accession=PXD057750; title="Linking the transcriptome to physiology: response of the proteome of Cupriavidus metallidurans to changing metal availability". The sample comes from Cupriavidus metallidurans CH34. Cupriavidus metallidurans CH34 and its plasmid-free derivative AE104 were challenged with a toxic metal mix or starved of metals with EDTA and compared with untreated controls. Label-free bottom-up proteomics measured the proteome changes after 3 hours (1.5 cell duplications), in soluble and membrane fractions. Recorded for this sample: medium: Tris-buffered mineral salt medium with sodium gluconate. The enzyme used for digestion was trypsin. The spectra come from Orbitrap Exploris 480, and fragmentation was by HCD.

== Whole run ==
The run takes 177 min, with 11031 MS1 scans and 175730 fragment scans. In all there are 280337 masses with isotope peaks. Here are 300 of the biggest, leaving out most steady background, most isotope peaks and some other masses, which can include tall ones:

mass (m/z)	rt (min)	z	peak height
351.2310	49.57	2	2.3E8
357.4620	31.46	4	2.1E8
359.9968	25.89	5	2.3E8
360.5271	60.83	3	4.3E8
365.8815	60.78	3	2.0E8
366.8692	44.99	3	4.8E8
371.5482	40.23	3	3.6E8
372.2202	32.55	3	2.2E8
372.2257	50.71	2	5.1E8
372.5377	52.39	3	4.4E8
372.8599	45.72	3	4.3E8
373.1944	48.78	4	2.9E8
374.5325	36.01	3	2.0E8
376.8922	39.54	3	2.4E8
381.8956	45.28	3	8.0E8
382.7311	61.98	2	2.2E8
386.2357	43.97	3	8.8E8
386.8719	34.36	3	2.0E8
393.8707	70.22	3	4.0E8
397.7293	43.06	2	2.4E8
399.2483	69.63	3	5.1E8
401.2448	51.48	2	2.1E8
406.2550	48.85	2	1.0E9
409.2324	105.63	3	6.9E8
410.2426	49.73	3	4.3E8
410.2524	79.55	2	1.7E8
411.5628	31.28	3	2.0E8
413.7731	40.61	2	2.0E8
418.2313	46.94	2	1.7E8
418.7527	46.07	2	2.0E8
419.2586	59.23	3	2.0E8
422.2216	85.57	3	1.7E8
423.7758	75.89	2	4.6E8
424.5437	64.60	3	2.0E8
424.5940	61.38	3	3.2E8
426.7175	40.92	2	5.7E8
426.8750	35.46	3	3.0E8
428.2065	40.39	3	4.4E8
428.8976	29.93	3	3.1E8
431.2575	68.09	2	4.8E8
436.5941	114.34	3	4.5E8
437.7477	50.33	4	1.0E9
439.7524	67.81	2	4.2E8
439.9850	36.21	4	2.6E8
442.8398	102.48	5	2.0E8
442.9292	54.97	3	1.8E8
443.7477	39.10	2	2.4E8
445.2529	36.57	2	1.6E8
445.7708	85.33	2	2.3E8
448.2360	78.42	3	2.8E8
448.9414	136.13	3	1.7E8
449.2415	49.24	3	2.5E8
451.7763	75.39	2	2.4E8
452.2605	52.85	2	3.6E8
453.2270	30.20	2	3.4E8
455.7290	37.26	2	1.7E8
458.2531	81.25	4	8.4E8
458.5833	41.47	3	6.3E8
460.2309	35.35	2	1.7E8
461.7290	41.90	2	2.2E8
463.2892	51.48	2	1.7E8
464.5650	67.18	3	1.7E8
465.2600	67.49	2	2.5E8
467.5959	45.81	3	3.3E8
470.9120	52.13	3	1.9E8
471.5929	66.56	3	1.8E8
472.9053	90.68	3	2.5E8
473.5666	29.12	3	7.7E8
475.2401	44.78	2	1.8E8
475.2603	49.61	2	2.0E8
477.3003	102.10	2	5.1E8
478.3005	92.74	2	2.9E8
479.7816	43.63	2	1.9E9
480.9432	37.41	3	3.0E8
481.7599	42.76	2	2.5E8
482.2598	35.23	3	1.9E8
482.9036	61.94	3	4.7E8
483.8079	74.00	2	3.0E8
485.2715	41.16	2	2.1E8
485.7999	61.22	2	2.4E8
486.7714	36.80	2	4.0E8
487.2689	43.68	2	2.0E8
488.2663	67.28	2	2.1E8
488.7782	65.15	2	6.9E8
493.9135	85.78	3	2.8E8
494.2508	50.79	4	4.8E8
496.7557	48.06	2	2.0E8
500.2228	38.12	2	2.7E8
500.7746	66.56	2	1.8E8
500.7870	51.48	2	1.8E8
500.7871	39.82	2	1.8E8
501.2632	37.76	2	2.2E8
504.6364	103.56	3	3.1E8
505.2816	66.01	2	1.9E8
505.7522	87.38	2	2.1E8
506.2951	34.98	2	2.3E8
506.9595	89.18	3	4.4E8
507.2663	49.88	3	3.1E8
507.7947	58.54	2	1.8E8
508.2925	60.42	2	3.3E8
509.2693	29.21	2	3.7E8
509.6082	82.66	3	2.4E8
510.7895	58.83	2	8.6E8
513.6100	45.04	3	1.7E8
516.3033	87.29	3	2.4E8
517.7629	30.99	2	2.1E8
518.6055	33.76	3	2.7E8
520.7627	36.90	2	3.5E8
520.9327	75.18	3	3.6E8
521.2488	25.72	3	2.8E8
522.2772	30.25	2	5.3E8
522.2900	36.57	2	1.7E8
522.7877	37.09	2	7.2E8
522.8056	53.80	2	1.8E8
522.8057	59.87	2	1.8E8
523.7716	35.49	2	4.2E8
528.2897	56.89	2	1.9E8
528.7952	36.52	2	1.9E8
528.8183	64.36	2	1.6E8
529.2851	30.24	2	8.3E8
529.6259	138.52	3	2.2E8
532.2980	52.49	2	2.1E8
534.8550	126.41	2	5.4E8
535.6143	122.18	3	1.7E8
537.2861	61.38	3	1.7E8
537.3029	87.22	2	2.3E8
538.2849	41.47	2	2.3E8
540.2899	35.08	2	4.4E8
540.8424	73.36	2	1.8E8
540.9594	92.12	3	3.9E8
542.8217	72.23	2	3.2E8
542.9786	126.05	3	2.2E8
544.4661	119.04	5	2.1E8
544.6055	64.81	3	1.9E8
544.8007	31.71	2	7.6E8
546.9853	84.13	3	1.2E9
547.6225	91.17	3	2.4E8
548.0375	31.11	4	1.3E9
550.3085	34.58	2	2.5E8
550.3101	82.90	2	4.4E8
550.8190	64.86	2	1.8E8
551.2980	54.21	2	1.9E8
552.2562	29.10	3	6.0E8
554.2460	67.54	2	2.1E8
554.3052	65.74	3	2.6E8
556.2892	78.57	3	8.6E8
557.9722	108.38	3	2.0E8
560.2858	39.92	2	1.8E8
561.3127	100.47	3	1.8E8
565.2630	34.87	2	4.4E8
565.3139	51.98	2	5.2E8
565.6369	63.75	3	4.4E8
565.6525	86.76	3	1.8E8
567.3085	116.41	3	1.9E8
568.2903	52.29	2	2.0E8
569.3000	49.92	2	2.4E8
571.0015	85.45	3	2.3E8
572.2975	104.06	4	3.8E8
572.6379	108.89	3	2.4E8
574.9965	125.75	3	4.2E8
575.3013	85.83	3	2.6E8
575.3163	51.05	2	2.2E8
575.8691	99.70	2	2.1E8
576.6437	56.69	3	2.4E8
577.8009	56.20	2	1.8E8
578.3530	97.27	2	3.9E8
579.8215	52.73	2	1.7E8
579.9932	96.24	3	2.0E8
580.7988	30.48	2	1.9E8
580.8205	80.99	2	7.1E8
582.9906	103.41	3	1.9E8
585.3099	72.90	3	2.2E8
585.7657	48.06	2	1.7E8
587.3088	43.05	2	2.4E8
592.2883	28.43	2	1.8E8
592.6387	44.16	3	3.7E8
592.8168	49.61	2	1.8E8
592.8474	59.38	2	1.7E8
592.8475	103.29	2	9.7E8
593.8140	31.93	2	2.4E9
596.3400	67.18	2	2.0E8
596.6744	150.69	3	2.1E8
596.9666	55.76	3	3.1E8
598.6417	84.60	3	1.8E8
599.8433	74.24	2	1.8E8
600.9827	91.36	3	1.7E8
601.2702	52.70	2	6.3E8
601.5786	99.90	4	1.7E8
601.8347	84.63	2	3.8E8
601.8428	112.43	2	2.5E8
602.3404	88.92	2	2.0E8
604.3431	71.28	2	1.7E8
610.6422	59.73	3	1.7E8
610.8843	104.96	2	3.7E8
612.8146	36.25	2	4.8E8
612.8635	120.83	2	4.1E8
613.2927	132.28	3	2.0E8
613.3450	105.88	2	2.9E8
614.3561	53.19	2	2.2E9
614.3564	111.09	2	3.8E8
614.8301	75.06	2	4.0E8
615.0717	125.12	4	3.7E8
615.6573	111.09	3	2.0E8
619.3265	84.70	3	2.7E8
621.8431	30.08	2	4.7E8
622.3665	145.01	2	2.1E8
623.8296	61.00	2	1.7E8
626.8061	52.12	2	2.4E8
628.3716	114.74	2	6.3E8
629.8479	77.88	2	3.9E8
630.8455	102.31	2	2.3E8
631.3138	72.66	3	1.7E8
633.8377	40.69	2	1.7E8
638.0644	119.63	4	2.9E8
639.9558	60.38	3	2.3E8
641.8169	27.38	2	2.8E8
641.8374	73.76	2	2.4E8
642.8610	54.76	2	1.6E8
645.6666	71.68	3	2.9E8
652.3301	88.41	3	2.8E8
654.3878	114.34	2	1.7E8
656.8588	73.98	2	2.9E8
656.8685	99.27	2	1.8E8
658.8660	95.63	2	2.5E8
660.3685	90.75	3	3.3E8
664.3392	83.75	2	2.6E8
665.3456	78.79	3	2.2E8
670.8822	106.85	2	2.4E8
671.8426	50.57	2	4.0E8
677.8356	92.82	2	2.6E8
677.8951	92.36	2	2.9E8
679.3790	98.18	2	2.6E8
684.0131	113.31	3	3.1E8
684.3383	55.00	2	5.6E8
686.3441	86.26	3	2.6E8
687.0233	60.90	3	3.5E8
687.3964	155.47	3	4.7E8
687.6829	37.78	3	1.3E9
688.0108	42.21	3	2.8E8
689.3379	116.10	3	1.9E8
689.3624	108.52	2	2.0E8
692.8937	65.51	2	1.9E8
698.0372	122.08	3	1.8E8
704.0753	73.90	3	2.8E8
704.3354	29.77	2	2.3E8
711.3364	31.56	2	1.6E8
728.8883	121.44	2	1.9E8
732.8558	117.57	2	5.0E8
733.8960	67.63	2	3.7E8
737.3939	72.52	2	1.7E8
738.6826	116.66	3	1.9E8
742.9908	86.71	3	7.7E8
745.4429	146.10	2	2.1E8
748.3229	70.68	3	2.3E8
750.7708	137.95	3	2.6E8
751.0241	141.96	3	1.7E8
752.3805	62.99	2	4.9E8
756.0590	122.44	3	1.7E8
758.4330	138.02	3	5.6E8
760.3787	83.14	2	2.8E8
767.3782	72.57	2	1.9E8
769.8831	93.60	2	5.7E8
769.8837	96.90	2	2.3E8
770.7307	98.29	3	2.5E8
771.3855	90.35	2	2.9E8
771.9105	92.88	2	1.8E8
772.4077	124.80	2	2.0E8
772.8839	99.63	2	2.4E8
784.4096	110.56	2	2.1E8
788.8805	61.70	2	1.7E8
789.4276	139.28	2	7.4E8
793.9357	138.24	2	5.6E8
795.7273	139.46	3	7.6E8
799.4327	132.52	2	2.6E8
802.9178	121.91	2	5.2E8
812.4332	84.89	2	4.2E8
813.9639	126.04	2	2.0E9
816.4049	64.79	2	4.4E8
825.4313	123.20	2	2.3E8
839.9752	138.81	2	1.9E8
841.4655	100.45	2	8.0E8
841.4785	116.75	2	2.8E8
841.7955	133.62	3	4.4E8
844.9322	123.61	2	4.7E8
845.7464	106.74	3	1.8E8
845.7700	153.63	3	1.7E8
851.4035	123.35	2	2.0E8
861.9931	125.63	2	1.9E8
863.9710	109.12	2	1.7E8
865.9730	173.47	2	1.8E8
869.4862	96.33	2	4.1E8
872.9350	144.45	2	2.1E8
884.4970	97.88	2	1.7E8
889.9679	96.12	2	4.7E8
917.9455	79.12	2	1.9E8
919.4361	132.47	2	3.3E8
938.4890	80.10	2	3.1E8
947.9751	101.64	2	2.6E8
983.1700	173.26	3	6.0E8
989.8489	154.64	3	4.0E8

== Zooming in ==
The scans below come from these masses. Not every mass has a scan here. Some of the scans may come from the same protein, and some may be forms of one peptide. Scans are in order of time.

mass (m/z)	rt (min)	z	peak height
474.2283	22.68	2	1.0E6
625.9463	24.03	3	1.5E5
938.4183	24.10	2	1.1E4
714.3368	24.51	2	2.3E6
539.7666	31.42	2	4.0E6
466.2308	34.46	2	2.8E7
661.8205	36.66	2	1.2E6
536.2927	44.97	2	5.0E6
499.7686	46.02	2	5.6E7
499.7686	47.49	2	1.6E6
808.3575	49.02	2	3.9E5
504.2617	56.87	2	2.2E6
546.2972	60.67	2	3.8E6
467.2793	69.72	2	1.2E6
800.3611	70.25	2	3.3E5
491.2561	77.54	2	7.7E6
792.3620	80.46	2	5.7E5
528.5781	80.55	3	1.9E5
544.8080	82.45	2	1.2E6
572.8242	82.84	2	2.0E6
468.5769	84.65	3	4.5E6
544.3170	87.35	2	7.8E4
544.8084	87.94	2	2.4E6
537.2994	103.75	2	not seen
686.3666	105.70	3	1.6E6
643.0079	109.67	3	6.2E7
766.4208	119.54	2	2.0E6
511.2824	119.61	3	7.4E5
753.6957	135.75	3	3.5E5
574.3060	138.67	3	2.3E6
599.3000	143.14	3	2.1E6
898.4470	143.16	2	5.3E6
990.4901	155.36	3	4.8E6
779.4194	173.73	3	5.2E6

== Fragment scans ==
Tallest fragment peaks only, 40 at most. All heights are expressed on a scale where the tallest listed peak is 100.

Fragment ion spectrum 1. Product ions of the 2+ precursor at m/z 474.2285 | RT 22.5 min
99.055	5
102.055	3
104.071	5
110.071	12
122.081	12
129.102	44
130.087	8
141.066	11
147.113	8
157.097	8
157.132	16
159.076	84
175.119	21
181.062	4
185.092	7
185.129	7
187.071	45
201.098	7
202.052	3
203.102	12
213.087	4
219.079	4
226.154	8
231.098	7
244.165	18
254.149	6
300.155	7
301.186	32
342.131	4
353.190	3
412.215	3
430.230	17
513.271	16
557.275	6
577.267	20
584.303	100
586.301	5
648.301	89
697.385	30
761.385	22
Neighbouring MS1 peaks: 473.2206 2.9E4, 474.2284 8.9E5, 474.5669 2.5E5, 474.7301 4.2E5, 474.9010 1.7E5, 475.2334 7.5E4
Match: DAIAM[Oxidation]EGPK
Assignment confidence: almost certain
Source protein: DL-methionine transporter subunit periplasmic-binding component of ABC superfamily (metQ, Q1LQF4)
Interpreted peaks: 147.113 = y1, 244.165 = y2, 301.186 = y3, 430.230 = y4, 577.267 = y5, 648.301 = y6, 761.385 = y7, 187.071 = b2, 300.155 = b3, 129.102 = y1-H2O, 130.087 = y1-NH3, 226.154 = y2-H2O, 412.215 = y4-H2O, 513.271 = y5-CH4SO, 584.303 = y6-CH4SO, 697.385 = y7-CH4SO, 159.076 = a2, 157.132 = AI-CO internal, 185.129 = AI internal, 219.079 = AM[Oxidation] internal, 102.055 = imm E

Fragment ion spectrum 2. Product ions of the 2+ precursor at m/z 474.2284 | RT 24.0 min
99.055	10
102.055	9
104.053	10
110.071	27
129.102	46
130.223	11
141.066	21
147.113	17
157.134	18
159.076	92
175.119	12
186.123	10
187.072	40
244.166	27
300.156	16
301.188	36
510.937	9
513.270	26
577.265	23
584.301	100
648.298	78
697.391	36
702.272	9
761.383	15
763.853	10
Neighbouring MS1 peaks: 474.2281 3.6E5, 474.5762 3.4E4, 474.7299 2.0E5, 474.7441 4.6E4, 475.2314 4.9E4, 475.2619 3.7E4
The same precursor as scan 1, but 2 min later. The peaks in common include that scan's b2, b3, y1, y2, y3, y5, y6 and y7.
Match: DAIAM[Oxidation]EGPK
Assignment confidence: almost certain
Source protein: DL-methionine transporter subunit periplasmic-binding component of ABC superfamily (metQ, Q1LQF4)
Interpreted peaks: 147.113 = y1, 244.166 = y2, 301.188 = y3, 577.265 = y5, 648.298 = y6, 761.383 = y7, 187.072 = b2, 300.156 = b3, 129.102 = y1-H2O, 513.270 = y5-CH4SO, 584.301 = y6-CH4SO, 697.391 = y7-CH4SO, 159.076 = a2, 102.055 = imm E, 104.053 = imm M

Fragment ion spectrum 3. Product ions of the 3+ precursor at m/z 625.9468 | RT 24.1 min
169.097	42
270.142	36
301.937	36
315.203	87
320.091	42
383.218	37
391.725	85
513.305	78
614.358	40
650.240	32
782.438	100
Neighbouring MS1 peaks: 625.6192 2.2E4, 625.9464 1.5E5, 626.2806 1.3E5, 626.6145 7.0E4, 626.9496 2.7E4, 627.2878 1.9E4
Match: DGM[Oxidation]KEGN[Deamidated]TDEPATPTPAK
Assignment confidence: highly likely
Source protein: Sec-independent protein translocase protein TatA (tatA, Q1LIB7)
Interpreted peaks: 315.203 = y3, 513.305 = y5, 614.358 = y6, 782.438 = y8, 391.725 = y8++, 320.091 = b3, 169.097 = PA internal

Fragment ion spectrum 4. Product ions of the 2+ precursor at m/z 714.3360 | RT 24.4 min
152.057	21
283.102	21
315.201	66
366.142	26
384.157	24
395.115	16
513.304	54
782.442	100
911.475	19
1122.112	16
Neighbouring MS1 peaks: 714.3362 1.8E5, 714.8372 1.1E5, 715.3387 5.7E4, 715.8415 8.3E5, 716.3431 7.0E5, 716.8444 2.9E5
Against scan 3, this peptide measures about 448.16 Da lighter. Recurring here: that scan's y3, y5 and y8.
Match: EGNTDEPATPTPAK
Assignment confidence: highly likely
Source protein: Sec-independent protein translocase protein TatA (tatA, Q1LIB7)
Interpreted peaks: 315.201 = y3, 513.304 = y5, 782.442 = y8, 911.475 = y9, 283.102 = b3-H2O, 384.157 = b4-H2O

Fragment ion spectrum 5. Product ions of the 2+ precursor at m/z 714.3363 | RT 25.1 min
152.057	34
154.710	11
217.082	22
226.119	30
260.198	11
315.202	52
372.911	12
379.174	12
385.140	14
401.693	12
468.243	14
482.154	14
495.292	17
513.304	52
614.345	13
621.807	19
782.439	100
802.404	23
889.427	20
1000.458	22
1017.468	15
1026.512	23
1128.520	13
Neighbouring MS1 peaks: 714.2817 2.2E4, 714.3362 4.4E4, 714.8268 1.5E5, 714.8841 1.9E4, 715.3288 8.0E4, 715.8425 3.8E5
Same precursor as scan 4. The peaks in common include scan 4's y3, y5 and y8.
Match: EGNTDEPATPTPAK
Assignment confidence: highly likely
Source protein: Sec-independent protein translocase protein TatA (tatA, Q1LIB7)
Interpreted peaks: 315.202 = y3, 513.304 = y5, 614.345 = y6, 782.439 = y8, 1026.512 = y10, 495.292 = y5-H2O, 385.140 = b4-NH3, 217.082 = TD internal, 468.243 = PATPT internal

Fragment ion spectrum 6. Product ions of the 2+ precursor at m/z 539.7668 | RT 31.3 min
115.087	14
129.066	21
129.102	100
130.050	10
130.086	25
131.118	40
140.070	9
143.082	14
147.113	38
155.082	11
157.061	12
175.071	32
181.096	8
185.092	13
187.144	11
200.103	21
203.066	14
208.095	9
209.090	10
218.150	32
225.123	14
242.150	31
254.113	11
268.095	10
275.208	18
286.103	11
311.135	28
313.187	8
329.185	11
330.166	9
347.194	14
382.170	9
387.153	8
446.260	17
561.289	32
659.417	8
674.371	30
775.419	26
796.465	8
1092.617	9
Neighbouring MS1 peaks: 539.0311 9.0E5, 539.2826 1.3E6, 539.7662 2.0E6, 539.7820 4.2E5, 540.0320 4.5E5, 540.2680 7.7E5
Match: DSTTIDVEAK
Assignment confidence: almost certain
Source protein: Sec-independent protein translocase protein TatA (tatA, Q1LIB7)
Interpreted peaks: 147.113 = y1, 218.150 = y2, 347.194 = y3, 446.260 = y4, 561.289 = y5, 674.371 = y6, 775.419 = y7, 203.066 = b2, 129.102 = y1-H2O, 130.086 = y1-NH3, 329.185 = y3-H2O, 330.166 = y3-NH3, 286.103 = b3-H2O, 387.153 = b4-H2O, 175.071 = a2

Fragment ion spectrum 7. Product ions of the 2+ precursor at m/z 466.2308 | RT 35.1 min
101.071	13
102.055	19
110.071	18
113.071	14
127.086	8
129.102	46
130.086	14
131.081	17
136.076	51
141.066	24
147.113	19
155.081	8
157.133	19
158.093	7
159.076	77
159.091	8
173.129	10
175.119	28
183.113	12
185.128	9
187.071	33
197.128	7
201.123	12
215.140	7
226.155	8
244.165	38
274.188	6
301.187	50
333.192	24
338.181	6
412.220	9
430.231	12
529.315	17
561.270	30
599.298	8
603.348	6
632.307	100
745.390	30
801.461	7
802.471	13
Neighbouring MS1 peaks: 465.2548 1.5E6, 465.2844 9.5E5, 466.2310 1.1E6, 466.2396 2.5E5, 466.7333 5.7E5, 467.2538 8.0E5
Against scan 2, the neutral mass is about 16.00 Da lighter. Shared peaks include scan 2's b2, y1, y2 and y3. Shifted by that mass: that scan's y5 to 561.270, y6 to 632.307, y7 to 745.390.
Match: DAIAMEGPK
Assignment confidence: almost certain
Source protein: DL-methionine transporter subunit periplasmic-binding component of ABC superfamily (metQ, Q1LQF4)
Interpreted peaks: 147.113 = y1, 244.165 = y2, 301.187 = y3, 430.231 = y4, 561.270 = y5, 632.307 = y6, 745.390 = y7, 187.071 = b2, 129.102 = y1-H2O, 130.086 = y1-NH3, 226.155 = y2-H2O, 412.220 = y4-H2O, 159.076 = a2, 127.086 = GP-CO internal, 155.081 = GP internal, 157.133 = AI-CO internal, 185.128 = AI internal, 102.055 = imm E

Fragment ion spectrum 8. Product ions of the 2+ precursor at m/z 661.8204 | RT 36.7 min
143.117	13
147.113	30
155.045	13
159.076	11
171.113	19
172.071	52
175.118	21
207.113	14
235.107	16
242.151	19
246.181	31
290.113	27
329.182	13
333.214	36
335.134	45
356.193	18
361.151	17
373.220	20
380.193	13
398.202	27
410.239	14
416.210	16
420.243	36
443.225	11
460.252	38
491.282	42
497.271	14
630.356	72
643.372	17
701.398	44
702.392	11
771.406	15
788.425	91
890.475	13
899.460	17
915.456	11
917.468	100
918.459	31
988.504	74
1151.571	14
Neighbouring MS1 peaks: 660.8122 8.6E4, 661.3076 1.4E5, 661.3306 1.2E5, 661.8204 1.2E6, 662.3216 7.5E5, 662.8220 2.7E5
Match: GNYAESAGLSPTR
Assignment confidence: almost certain
Source protein: DL-methionine transporter subunit periplasmic-binding component of ABC superfamily (metQ, Q1LQF4)
Interpreted peaks: 175.118 = y1, 373.220 = y3, 460.252 = y4, 630.356 = y6, 701.398 = y7, 788.425 = y8, 917.468 = y9, 988.504 = y10, 1151.571 = y11, 172.071 = b2, 335.134 = b3, 356.193 = y3-NH3, 443.225 = y4-NH3, 771.406 = y8-NH3, 899.460 = y9-H2O, 155.045 = b2-NH3, 143.117 = GL-CO internal, 159.076 = SA internal, 171.113 = GL internal, 207.113 = YA-CO internal, 235.107 = YA internal, 242.151 = AGL internal, 329.182 = SAGL internal

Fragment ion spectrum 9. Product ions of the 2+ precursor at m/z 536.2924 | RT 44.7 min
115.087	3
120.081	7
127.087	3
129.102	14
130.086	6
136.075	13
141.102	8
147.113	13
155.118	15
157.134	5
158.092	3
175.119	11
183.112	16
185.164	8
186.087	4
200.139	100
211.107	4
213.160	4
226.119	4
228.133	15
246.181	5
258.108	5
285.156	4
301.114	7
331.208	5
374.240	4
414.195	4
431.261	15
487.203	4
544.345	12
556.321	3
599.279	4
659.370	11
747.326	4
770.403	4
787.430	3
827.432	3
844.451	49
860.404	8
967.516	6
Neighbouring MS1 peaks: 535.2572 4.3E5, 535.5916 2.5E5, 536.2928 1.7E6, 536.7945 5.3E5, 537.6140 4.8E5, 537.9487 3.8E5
Match: NIGQDLGGAVK
Assignment confidence: almost certain
Source protein: Sec-independent protein translocase protein TatA (tatA, Q1LIB7)
Interpreted peaks: 147.113 = y1, 246.181 = y2, 374.240 = y4, 431.261 = y5, 544.345 = y6, 659.370 = y7, 787.430 = y8, 844.451 = y9, 228.133 = b2, 285.156 = b3, 129.102 = y1-H2O, 130.086 = y1-NH3, 770.403 = y8-NH3, 827.432 = y9-NH3, 211.107 = b2-NH3, 200.139 = a2, 158.092 = GQ-CO internal, 186.087 = GQ internal, 301.114 = GQD internal, 414.195 = IGQD internal

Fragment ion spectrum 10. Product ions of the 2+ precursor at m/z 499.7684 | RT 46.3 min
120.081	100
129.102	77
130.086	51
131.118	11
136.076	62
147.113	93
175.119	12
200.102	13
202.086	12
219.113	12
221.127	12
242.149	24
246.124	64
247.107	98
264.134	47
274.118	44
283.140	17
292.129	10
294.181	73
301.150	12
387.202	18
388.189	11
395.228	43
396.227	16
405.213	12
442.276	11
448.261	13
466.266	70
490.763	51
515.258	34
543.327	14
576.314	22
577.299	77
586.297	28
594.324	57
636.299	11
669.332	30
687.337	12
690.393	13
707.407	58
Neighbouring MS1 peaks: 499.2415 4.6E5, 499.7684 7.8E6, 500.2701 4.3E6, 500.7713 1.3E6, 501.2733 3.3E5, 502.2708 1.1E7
Match: QYIQATFK
Assignment confidence: almost certain
Source protein: DL-methionine transporter subunit periplasmic-binding component of ABC superfamily (metQ, Q1LQF4)
Interpreted peaks: 147.113 = y1, 294.181 = y2, 395.228 = y3, 466.266 = y4, 594.324 = y5, 707.407 = y6, 292.129 = b2, 405.213 = b3, 129.102 = y1-H2O, 130.086 = y1-NH3, 576.314 = y5-H2O, 577.299 = y5-NH3, 274.118 = b2-H2O, 387.202 = b3-H2O, 388.189 = b3-NH3, 515.258 = b4-H2O, 586.297 = b5-H2O, 264.134 = a2, 490.763 = precursor-H2O++, 200.102 = QA internal, 242.149 = IQ internal, 283.140 = QAT-H2O internal, 301.150 = QAT internal, 120.081 = imm F, 136.076 = imm Y

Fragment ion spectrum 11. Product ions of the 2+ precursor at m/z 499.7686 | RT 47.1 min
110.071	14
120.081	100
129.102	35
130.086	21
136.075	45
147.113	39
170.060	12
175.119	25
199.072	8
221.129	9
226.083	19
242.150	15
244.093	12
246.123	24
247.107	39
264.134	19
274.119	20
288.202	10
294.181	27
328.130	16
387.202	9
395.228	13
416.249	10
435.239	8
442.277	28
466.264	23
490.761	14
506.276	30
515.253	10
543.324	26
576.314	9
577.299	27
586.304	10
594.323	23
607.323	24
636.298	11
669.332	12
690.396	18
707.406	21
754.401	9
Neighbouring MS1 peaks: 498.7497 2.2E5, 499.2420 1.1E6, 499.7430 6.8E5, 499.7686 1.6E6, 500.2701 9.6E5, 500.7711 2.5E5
Same precursor as scan 10. Shared peaks include that scan's y1, y2, y3, y4, y5 and y6.
Match: QYIQATFK
Assignment confidence: almost certain
Source protein: DL-methionine transporter subunit periplasmic-binding component of ABC superfamily (metQ, Q1LQF4)
Interpreted peaks: 147.113 = y1, 294.181 = y2, 395.228 = y3, 466.264 = y4, 594.323 = y5, 707.406 = y6, 129.102 = y1-H2O, 130.086 = y1-NH3, 576.314 = y5-H2O, 577.299 = y5-NH3, 274.119 = b2-H2O, 387.202 = b3-H2O, 264.134 = a2, 490.761 = precursor-H2O++, 242.150 = IQ internal, 120.081 = imm F, 136.075 = imm Y

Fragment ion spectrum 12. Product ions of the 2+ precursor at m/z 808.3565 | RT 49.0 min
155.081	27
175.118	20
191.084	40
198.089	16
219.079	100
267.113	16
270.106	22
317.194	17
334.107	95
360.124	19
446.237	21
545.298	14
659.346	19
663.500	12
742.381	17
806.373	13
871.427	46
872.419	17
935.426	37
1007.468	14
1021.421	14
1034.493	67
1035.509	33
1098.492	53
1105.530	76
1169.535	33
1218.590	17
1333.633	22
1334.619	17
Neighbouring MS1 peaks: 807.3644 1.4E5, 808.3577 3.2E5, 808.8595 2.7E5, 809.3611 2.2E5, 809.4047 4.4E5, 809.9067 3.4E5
Match: M[Oxidation]ADLAYEM[Oxidation]NVEAAR
Assignment confidence: almost certain
Source protein: Methionine synthase (bhmT, Q1LSA3)
Interpreted peaks: 175.118 = y1, 317.194 = y3, 446.237 = y4, 545.298 = y5, 659.346 = y6, 806.373 = y7, 935.426 = y8, 1098.492 = y9, 1169.535 = y10, 219.079 = b2, 334.107 = b3, 742.381 = y7-CH4SO, 871.427 = y8-CH4SO, 1034.493 = y9-CH4SO, 1105.530 = y10-CH4SO, 1333.633 = y12-CH4SO, 155.081 = b2-CH4SO, 270.106 = b3-CH4SO, 191.084 = a2

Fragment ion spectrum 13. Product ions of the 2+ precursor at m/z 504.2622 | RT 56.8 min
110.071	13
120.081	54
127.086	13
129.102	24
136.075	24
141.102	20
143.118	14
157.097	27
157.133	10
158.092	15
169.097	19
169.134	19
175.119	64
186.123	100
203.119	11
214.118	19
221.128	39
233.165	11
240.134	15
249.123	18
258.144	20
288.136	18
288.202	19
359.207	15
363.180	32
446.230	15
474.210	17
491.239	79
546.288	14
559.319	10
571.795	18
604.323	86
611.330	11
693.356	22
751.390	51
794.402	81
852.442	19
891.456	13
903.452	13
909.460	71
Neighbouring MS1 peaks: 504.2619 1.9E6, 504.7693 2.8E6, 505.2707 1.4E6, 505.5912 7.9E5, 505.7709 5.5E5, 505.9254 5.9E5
Match: NVTFEELR
Assignment confidence: almost certain
Source protein: Methionine synthase (bhmT, Q1LSA3)
Interpreted peaks: 175.119 = y1, 288.202 = y2, 546.288 = y4, 693.356 = y5, 794.402 = y6, 214.118 = b2, 158.092 = y1-NH3, 186.123 = a2, 120.081 = imm F

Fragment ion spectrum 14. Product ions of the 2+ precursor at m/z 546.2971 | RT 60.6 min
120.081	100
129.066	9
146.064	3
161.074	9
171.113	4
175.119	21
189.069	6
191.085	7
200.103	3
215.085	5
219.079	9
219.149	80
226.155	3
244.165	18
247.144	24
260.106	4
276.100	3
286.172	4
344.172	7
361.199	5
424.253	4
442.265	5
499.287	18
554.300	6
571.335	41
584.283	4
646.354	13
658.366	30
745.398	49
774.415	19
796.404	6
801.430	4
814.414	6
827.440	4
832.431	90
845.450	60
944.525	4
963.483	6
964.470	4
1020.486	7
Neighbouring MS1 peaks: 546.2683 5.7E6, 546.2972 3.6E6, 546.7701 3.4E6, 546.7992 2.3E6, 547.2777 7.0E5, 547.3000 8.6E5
Match: FVAGAFGPTPK
Assignment confidence: almost certain
Source protein: Methionine synthase (bhmT, Q1LSA3)
Interpreted peaks: 244.165 = y2, 442.265 = y4, 499.287 = y5, 646.354 = y6, 774.415 = y8, 845.450 = y9, 944.525 = y10, 247.144 = b2, 226.155 = y2-H2O, 424.253 = y4-H2O, 827.440 = y9-H2O, 219.149 = a2, 171.113 = VA internal, 200.103 = AGA internal, 120.081 = imm F
Probably mixed in: AGMSSSPLWR (2+, m/z 546.27): 129.066 = b2, 175.119 = y1, 260.106 = b3, 361.199 = y2, 571.335 = y4, 658.366 = y5, 745.398 = y6, 832.431 = y7, 1020.486 = y9

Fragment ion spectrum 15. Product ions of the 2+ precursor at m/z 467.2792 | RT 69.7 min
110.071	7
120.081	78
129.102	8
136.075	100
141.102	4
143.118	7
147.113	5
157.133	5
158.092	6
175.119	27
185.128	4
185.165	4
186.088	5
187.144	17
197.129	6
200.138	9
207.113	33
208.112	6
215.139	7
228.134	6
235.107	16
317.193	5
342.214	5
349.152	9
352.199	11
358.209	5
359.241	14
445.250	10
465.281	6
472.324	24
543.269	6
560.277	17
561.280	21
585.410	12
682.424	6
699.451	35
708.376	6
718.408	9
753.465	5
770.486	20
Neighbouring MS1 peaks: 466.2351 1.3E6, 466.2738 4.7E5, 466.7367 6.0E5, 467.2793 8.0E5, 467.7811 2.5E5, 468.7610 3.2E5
Match: YANLIAIR
Assignment confidence: almost certain
Source protein: DL-methionine transporter subunit periplasmic-binding component of ABC superfamily (metQ, Q1LQF4)
Interpreted peaks: 175.119 = y1, 359.241 = y3, 472.324 = y4, 585.410 = y5, 699.451 = y6, 770.486 = y7, 235.107 = b2, 349.152 = b3, 158.092 = y1-NH3, 342.214 = y3-NH3, 682.424 = y6-NH3, 753.465 = y7-NH3, 207.113 = a2, 157.133 = IA-CO internal, 185.128 = IA internal, 186.088 = AN internal, 200.138 = NL-CO internal, 228.134 = NL internal, 136.075 = imm Y

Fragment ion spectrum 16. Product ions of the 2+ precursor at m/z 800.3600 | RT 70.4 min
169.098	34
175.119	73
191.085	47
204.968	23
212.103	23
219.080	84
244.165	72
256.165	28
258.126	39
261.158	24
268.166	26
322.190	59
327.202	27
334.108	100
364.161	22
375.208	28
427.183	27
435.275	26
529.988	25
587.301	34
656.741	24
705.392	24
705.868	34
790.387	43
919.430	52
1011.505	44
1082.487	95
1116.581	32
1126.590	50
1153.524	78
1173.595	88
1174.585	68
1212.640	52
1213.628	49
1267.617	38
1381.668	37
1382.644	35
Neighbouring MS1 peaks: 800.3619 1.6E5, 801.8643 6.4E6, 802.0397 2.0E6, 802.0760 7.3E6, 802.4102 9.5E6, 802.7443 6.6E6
Compared with scan 12, this peptide measures about 15.99 Da lighter. Shared peaks include that scan's b2, b3 and y1. Shifted by that mass: that scan's y7 to 790.387, y8 to 919.430, y9 to 1082.487, y10 to 1153.524.
Match: M[Oxidation]ADLAYEMNVEAAR
Assignment confidence: almost certain
Source protein: Methionine synthase (bhmT, Q1LSA3)
Interpreted peaks: 175.119 = y1, 790.387 = y7, 919.430 = y8, 1082.487 = y9, 1153.524 = y10, 219.080 = b2, 334.108 = b3, 191.085 = a2

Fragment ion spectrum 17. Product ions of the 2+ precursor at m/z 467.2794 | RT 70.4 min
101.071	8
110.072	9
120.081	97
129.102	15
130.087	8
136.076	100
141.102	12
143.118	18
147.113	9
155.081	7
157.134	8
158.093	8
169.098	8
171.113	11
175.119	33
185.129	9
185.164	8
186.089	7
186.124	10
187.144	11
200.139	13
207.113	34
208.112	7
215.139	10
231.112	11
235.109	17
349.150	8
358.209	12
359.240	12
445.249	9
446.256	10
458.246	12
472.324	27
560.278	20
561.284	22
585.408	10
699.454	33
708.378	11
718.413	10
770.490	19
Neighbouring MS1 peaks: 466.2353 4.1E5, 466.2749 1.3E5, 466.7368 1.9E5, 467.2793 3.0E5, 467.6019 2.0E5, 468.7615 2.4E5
The same precursor as scan 15. Recurring here: that scan's b2, b3, y1, y3, y4, y5, y6 and y7.
Match: YANLIAIR
Assignment confidence: almost certain
Source protein: DL-methionine transporter subunit periplasmic-binding component of ABC superfamily (metQ, Q1LQF4)
Interpreted peaks: 175.119 = y1, 359.240 = y3, 472.324 = y4, 585.408 = y5, 699.454 = y6, 770.490 = y7, 235.109 = b2, 349.150 = b3, 158.093 = y1-NH3, 207.113 = a2, 157.134 = IA-CO internal, 185.129 = IA internal, 186.089 = AN internal, 136.076 = imm Y

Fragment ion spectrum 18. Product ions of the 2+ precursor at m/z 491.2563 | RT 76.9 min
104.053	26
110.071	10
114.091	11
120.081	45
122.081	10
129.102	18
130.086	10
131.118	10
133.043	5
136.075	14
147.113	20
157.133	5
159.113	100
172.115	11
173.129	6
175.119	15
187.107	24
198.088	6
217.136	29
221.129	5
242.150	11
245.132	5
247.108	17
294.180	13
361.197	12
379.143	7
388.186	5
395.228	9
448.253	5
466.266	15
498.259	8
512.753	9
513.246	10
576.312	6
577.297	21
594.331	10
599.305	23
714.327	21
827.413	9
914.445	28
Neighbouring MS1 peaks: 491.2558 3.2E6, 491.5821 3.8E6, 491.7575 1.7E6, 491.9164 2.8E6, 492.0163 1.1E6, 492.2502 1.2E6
Compared with scan 10, the neutral mass is about 17.02 Da lighter. The peaks in common include that scan's y1, y2, y3 and y4. Moved by the same mass: that scan's b3 to 388.186.
Match: [Gln->pyro-Glu]-QYIQATFK
Assignment confidence: almost certain
Source protein: DL-methionine transporter subunit periplasmic-binding component of ABC superfamily (metQ, Q1LQF4)
Interpreted peaks: 147.113 = y1, 294.180 = y2, 395.228 = y3, 466.266 = y4, 388.186 = b3, 129.102 = y1-H2O, 130.086 = y1-NH3, 448.253 = y4-H2O, 576.312 = y5-H2O, 577.297 = y5-NH3, 247.108 = a2, 120.081 = imm F, 136.075 = imm Y
Probably mixed in: SVMLQSIDTHWR (3+, m/z 491.58): 175.119 = y1, 187.107 = b2, 361.197 = y2, 498.259 = y3, 599.305 = y4, 714.327 = y5, 827.413 = y6, 914.445 = y7

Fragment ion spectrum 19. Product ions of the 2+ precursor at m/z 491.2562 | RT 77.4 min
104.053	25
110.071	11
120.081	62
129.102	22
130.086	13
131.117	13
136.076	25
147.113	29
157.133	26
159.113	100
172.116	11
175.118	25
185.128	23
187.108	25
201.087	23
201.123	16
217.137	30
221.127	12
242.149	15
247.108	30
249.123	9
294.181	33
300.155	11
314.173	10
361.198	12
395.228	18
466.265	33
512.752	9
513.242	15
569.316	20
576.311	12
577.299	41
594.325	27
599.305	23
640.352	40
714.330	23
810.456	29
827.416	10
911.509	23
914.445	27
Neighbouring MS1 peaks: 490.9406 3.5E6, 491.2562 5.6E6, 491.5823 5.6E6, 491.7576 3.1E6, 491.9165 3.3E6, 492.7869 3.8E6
The same precursor as scan 18 and at about the same time. The peaks in common include that scan's y1, y2, y3 and y4.
Match: [Gln->pyro-Glu]-QYIQATFK
Assignment confidence: almost certain
Source protein: DL-methionine transporter subunit periplasmic-binding component of ABC superfamily (metQ, Q1LQF4)
Interpreted peaks: 147.113 = y1, 294.181 = y2, 395.228 = y3, 466.265 = y4, 594.325 = y5, 129.102 = y1-H2O, 130.086 = y1-NH3, 576.311 = y5-H2O, 577.299 = y5-NH3, 247.108 = a2, 120.081 = imm F, 136.076 = imm Y
Probably mixed in: IAEVFTGIAGSHIR (3+, m/z 490.94): 175.118 = y1, 185.128 = b2, 314.173 = b3, 569.316 = y5, 640.352 = y6, 810.456 = y8, 911.509 = y9

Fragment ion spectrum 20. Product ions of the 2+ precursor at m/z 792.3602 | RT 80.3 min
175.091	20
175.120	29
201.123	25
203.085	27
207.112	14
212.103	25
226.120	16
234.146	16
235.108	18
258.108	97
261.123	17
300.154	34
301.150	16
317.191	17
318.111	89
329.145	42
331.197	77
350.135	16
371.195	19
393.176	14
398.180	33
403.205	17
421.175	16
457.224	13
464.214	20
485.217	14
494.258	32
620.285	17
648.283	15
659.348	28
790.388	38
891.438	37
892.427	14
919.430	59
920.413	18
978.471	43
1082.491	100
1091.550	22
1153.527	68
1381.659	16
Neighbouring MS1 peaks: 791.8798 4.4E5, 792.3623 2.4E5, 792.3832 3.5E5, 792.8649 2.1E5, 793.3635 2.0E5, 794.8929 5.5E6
Against scan 16, this peptide measures about 16.00 Da lighter. The peaks in common include that scan's y1, y7, y8, y9 and y10. Shifted by that mass: that scan's b2 to 203.085, b3 to 318.111.
Match: MADLAYEMNVEAAR
Assignment confidence: almost certain
Source protein: Methionine synthase (bhmT, Q1LSA3)
Interpreted peaks: 175.120 = y1, 317.191 = y3, 659.348 = y6, 790.388 = y7, 919.430 = y8, 1082.491 = y9, 1153.527 = y10, 1381.659 = y12, 203.085 = b2, 318.111 = b3, 175.091 = a2, 300.154 = ADL internal, 371.195 = ADLA internal
Probably mixed in: AADAYISPNWYPSK (2+, m/z 791.88): 234.146 = y2, 258.108 = b3, 329.145 = b4, 331.197 = y3, 494.258 = y4, 891.438 = y7, 978.471 = y8, 1091.550 = y9

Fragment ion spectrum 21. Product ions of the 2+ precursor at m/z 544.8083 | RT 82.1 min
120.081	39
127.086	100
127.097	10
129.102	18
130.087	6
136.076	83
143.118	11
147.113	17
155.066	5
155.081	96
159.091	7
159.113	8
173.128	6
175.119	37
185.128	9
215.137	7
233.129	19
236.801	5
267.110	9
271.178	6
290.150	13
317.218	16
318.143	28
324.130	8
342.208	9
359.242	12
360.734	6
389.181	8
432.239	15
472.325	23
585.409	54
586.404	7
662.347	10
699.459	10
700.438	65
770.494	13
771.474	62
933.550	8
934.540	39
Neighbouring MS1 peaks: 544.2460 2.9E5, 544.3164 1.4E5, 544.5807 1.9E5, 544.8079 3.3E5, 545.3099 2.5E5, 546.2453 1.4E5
Relative to scan 17, the neutral mass is about 155.06 Da heavier. Shared peaks include that scan's y1, y3, y4 and y5.
Match: GPYAN[Deamidated]LIAIR
Assignment confidence: almost certain
Source protein: DL-methionine transporter subunit periplasmic-binding component of ABC superfamily (metQ, Q1LQF4)
Interpreted peaks: 175.119 = y1, 359.242 = y3, 472.325 = y4, 585.409 = y5, 700.438 = y6, 771.474 = y7, 934.540 = y8, 155.081 = b2, 318.143 = b3, 389.181 = b4, 271.178 = y2-NH3, 342.208 = y3-NH3, 127.086 = a2, 290.150 = a3, 185.128 = IA internal, 136.076 = imm Y

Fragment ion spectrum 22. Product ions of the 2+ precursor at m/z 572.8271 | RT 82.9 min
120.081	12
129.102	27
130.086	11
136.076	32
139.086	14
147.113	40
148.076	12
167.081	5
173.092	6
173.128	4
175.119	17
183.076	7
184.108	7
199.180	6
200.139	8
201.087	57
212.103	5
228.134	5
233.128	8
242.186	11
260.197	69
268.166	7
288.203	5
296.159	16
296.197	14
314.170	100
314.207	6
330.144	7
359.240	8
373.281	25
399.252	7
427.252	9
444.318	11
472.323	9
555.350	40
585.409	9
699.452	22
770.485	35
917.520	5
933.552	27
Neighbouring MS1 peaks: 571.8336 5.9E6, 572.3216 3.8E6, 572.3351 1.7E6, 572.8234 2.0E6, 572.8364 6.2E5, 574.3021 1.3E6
Against scan 21, this peptide measures about 56.04 Da heavier. Recurring here: that scan's y1, y3, y4 and y5.
Match: [Carbamidomethyl]-GPYANLIAIR
Assignment confidence: more likely than not
Source protein: DL-methionine transporter subunit periplasmic-binding component of ABC superfamily (metQ, Q1LQF4), if the peptide is right
Interpreted peaks: 175.119 = y1, 288.203 = y2, 359.240 = y3, 472.323 = y4, 585.409 = y5, 699.452 = y6, 770.485 = y7, 933.552 = y8, 212.103 = b2, 184.108 = a2, 136.076 = imm Y

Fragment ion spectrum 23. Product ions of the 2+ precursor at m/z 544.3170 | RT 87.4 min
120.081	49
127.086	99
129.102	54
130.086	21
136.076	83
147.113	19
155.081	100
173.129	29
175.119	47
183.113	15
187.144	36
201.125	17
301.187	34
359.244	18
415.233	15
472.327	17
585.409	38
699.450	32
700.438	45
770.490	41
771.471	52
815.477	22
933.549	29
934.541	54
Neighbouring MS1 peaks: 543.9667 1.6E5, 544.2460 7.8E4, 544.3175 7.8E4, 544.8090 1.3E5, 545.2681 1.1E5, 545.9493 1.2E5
Compared with scan 21, the neutral mass is about 0.98 Da lighter. Recurring here: scan 21's b2, y1, y3, y4 and y5. Moved by the same mass: scan 21's y6 to 699.450, y7 to 770.490, y8 to 933.549.
Match: GPYANLIAIR
Assignment confidence: almost certain
Source protein: DL-methionine transporter subunit periplasmic-binding component of ABC superfamily (metQ, Q1LQF4)
Interpreted peaks: 175.119 = y1, 359.244 = y3, 472.327 = y4, 585.409 = y5, 699.450 = y6, 770.490 = y7, 933.549 = y8, 155.081 = b2, 127.086 = a2, 136.076 = imm Y

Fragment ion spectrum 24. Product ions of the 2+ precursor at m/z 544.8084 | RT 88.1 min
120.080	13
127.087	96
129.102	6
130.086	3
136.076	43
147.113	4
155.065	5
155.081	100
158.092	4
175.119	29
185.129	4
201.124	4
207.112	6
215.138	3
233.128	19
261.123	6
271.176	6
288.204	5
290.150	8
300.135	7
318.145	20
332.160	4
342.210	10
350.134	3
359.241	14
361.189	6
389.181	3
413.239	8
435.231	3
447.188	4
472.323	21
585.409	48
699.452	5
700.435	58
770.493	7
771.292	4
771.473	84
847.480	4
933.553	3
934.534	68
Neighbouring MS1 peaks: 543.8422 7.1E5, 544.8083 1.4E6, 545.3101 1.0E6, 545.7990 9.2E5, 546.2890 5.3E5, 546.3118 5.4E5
Same precursor as scan 21, but 6 min later. Recurring here: scan 21's b4, y1, y3, y4, y5, y6, y7 and y8.
Match: GPYAN[Deamidated]LIAIR
Assignment confidence: almost certain
Source protein: DL-methionine transporter subunit periplasmic-binding component of ABC superfamily (metQ, Q1LQF4)
Interpreted peaks: 175.119 = y1, 288.204 = y2, 359.241 = y3, 472.323 = y4, 585.409 = y5, 700.435 = y6, 771.473 = y7, 934.534 = y8, 155.081 = b2, 318.145 = b3, 389.181 = b4, 158.092 = y1-NH3, 271.176 = y2-NH3, 342.210 = y3-NH3, 300.135 = b3-H2O, 127.087 = a2, 290.150 = a3, 361.189 = a4, 185.129 = IA internal, 233.128 = PY-CO internal, 261.123 = PY internal, 332.160 = PYA internal, 350.134 = YAN[Deamidated] internal, 413.239 = AN[Deamidated]LI internal, 447.188 = PYAN[Deamidated] internal, 136.076 = imm Y

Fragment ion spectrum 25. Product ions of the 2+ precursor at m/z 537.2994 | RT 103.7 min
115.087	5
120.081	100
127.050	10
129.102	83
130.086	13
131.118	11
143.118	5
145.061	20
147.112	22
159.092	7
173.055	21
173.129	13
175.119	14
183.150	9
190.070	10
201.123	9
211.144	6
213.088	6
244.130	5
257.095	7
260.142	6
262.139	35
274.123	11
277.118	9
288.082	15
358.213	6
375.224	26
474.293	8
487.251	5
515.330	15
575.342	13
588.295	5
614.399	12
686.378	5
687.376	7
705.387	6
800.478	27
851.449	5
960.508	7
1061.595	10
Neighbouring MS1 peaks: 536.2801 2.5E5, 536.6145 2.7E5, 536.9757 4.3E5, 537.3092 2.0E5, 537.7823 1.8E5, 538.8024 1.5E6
Match: IC[Carbamidomethyl]WVGLGLR
Assignment confidence: highly likely
Source protein: Urocanate hydratase (hutU, Q1LD66)
Interpreted peaks: 175.119 = y1, 515.330 = y5, 614.399 = y6, 800.478 = y7, 960.508 = y8, 274.123 = b2, 159.092 = imm W
Probably mixed in: DGDMKPLFETVLDK (3+, m/z 536.60): 147.112 = y1, 173.055 = b2, 262.139 = y2, 288.082 = b3, 375.224 = y3, 474.293 = y4, 575.342 = y5, 851.449 = y7

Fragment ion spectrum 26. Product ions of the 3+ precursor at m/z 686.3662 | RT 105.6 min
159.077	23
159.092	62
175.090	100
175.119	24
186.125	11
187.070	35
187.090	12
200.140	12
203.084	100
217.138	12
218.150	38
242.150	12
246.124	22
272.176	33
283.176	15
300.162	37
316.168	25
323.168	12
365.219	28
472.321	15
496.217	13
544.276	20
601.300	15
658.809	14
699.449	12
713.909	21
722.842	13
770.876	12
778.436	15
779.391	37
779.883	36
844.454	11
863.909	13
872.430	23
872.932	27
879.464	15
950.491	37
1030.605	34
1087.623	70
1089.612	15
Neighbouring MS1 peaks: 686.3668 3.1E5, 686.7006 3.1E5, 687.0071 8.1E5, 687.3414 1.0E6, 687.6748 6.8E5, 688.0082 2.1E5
Against scan 23, the neutral mass is about 969.46 Da heavier. The peaks in common include scan 23's y1, y4 and y6.
Match: DAIAMEGPK[Carbamidomethyl]GPYANLIAIR
Assignment confidence: more likely than not
Source protein: DL-methionine transporter subunit periplasmic-binding component of ABC superfamily (metQ, Q1LQF4), if the peptide is right
Interpreted peaks: 175.119 = y1, 472.321 = y4, 699.449 = y6, 1030.605 = y9, 1087.623 = y10, 713.909 = y13++, 778.436 = y14++, 879.464 = y16++, 187.070 = b2, 159.077 = a2, 316.168 = IAM internal

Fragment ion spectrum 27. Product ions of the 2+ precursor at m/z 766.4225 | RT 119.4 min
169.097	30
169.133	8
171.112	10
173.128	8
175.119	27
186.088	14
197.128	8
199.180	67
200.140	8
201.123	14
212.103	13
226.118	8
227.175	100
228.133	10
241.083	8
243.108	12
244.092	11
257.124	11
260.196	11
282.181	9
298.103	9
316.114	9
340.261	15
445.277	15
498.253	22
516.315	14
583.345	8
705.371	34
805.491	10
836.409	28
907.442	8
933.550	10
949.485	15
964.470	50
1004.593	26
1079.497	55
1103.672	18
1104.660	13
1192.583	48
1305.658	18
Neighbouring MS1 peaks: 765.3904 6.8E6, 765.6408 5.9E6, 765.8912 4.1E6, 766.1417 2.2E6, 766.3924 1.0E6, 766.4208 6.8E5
Match: ILILDGAMGTMIQR
Assignment confidence: almost certain
Source protein: Methionine synthase (bhmT, Q1LSA3)
Interpreted peaks: 175.119 = y1, 705.371 = y6, 836.409 = y7, 907.442 = y8, 964.470 = y9, 1079.497 = y10, 1192.583 = y11, 1305.658 = y12, 227.175 = b2, 340.261 = b3, 199.180 = a2, 244.092 = DGA internal

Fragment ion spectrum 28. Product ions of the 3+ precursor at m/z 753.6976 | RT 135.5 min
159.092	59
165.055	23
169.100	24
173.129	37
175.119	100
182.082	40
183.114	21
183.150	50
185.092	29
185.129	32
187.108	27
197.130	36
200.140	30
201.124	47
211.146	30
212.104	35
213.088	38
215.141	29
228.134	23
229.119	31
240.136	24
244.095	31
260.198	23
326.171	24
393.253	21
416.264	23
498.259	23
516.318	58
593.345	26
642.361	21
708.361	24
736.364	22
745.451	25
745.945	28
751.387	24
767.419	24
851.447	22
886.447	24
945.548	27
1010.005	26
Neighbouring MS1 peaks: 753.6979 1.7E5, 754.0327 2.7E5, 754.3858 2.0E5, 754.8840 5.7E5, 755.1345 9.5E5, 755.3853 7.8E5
Match: unassigned

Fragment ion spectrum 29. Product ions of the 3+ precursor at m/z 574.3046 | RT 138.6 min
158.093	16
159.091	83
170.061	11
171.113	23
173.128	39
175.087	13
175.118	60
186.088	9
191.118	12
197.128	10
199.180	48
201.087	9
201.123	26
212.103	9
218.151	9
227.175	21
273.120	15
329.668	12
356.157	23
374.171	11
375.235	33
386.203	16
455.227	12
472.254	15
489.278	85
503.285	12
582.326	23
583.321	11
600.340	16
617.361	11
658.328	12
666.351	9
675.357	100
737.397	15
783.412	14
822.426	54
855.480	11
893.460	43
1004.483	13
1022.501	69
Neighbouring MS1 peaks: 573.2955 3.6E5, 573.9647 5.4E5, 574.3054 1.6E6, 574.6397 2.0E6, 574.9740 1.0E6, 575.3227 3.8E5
Match: ILSGQTVEAFWNSLR
Assignment confidence: almost certain
Source protein: Methionine synthase (bhmT, Q1LSA3)
Interpreted peaks: 175.118 = y1, 375.235 = y3, 489.278 = y4, 675.357 = y5, 822.426 = y6, 893.460 = y7, 1022.501 = y8, 227.175 = b2, 600.340 = b6, 158.093 = y1-NH3, 472.254 = y4-NH3, 658.328 = y5-NH3, 329.668 = y5-NH3++, 582.326 = b6-H2O, 199.180 = a2, 173.128 = LS-CO internal, 186.088 = GQ internal, 201.087 = EA internal, 201.123 = LS internal, 273.120 = SGQ internal, 386.203 = LSGQ internal, 159.091 = imm W

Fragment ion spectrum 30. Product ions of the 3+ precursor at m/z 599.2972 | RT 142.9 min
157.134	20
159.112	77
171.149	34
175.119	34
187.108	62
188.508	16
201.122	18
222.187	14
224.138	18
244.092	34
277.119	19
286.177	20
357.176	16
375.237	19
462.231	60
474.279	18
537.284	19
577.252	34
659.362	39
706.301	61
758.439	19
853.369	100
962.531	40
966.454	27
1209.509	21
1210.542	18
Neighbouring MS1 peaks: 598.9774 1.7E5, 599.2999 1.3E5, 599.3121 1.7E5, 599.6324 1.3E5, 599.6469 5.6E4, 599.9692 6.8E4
Match: AALFAIDQLFEDTGER
Assignment confidence: highly likely
Source protein: Methionine synthase (bhmT, Q1LSA3)
Interpreted peaks: 175.119 = y1, 462.231 = y4, 577.252 = y5, 706.301 = y6, 853.369 = y7, 966.454 = y8, 357.176 = IDQ internal

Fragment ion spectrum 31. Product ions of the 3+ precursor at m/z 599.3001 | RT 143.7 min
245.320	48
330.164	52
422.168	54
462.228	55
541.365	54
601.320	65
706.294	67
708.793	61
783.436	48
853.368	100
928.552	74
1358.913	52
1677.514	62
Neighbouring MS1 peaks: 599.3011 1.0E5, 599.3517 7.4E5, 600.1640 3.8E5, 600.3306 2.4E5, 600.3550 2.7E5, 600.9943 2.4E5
Same precursor as scan 30. The peaks in common include scan 30's y4, y6 and y7.
Match: AALFAIDQLFEDTGER
Assignment confidence: about even
Source protein: Methionine synthase (bhmT, Q1LSA3), if the peptide is right
Interpreted peaks: 462.228 = y4, 706.294 = y6, 853.368 = y7

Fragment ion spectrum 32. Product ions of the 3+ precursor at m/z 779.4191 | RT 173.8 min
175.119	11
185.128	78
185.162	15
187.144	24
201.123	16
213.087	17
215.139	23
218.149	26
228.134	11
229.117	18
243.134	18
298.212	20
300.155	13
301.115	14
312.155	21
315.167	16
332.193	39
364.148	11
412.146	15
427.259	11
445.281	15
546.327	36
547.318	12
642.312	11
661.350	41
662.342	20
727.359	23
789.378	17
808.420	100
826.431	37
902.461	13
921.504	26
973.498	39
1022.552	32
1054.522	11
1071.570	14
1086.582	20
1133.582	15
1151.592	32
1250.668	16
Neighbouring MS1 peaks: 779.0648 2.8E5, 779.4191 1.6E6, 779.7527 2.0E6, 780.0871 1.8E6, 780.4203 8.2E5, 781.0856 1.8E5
Match: ALLEGGADVFLVETIFDTLNAK
Assignment confidence: almost certain
Source protein: Methionine synthase (bhmT, Q1LSA3)
Interpreted peaks: 218.149 = y2, 332.193 = y3, 445.281 = y4, 546.327 = y5, 661.350 = y6, 808.420 = y7, 921.504 = y8, 1022.552 = y9, 1151.592 = y10, 1250.668 = y11, 185.128 = b2, 298.212 = b3, 427.259 = b4, 727.359 = b8, 826.431 = b9, 973.498 = b10, 1086.582 = b11, 201.123 = y2-NH3, 315.167 = y3-NH3, 1133.582 = y10-H2O, 187.144 = TI-CO internal, 215.139 = TI internal, 228.134 = LN internal, 229.117 = VE internal, 243.134 = LE internal, 300.155 = LEG internal, 301.115 = GGAD internal, 364.148 = FDT internal

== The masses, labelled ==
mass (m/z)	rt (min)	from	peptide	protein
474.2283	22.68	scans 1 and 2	DAIAM[Oxidation]EGPK	metQ
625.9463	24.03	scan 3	DGM[Oxidation]KEGN[Deamidated]TDEPATPTPAK	tatA
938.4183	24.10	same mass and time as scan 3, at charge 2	DGM[Oxidation]KEGN[Deamidated]TDEPATPTPAK	tatA
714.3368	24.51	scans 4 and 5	EGNTDEPATPTPAK	tatA
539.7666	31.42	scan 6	DSTTIDVEAK	tatA
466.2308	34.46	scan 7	DAIAMEGPK	metQ
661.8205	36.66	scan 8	GNYAESAGLSPTR	metQ
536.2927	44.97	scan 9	NIGQDLGGAVK	tatA
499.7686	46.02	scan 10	QYIQATFK	metQ
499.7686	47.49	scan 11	QYIQATFK	metQ
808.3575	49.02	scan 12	M[Oxidation]ADLAYEM[Oxidation]NVEAAR	bhmT
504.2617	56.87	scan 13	NVTFEELR	bhmT
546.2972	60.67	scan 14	FVAGAFGPTPK	bhmT
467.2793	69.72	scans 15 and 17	YANLIAIR	metQ
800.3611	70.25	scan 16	M[Oxidation]ADLAYEMNVEAAR	bhmT
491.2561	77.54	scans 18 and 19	[Gln->pyro-Glu]-QYIQATFK	metQ
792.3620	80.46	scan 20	MADLAYEMNVEAAR	bhmT
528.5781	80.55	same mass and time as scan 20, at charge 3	MADLAYEMNVEAAR	bhmT
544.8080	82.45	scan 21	GPYAN[Deamidated]LIAIR	metQ
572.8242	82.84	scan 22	[Carbamidomethyl]-GPYANLIAIR (uncertain)	metQ, if the peptide is right
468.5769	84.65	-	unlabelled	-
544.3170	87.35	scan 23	GPYANLIAIR	metQ
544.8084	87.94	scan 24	GPYAN[Deamidated]LIAIR	metQ
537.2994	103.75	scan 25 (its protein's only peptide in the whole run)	IC[Carbamidomethyl]WVGLGLR	hutU (rests on one peptide)
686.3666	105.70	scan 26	DAIAMEGPK[Carbamidomethyl]GPYANLIAIR (uncertain)	metQ, if the peptide is right
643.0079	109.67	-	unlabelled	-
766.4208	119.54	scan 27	ILILDGAMGTMIQR	bhmT
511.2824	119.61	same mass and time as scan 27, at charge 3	ILILDGAMGTMIQR	bhmT
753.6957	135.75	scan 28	unlabelled	-
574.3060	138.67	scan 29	ILSGQTVEAFWNSLR	bhmT
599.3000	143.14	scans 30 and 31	AALFAIDQLFEDTGER	bhmT
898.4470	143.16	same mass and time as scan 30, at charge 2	AALFAIDQLFEDTGER	bhmT
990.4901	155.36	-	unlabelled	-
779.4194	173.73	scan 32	ALLEGGADVFLVETIFDTLNAK	bhmT

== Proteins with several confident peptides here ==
- Scans 1, 2, 7, 8, 10, 11, 15, 17, 18, 19, 21, 23 and 24: 5 peptides of DL-methionine transporter subunit periplasmic-binding component of ABC superfamily (metQ, Q1LQF4). These scans cover residues 196-227 and 250-257 of its 264 residues. Scans 22 and 26 may belong here too.
- Scans 3, 4, 5, 6 and 9: 4 peptides of Sec-independent protein translocase protein TatA (tatA, Q1LIB7). These scans cover residues 27-37, 41-58 and 62-71 of its 77 residues.
- Scans 12, 13, 14, 16, 20, 27, 29, 30 and 32: 7 peptides of Methionine synthase (bhmT, Q1LSA3). These scans cover residues 25-38, 105-118, 135-145, 160-167, 176-213 and 229-243 of its 355 residues. Scan 31 may belong here too.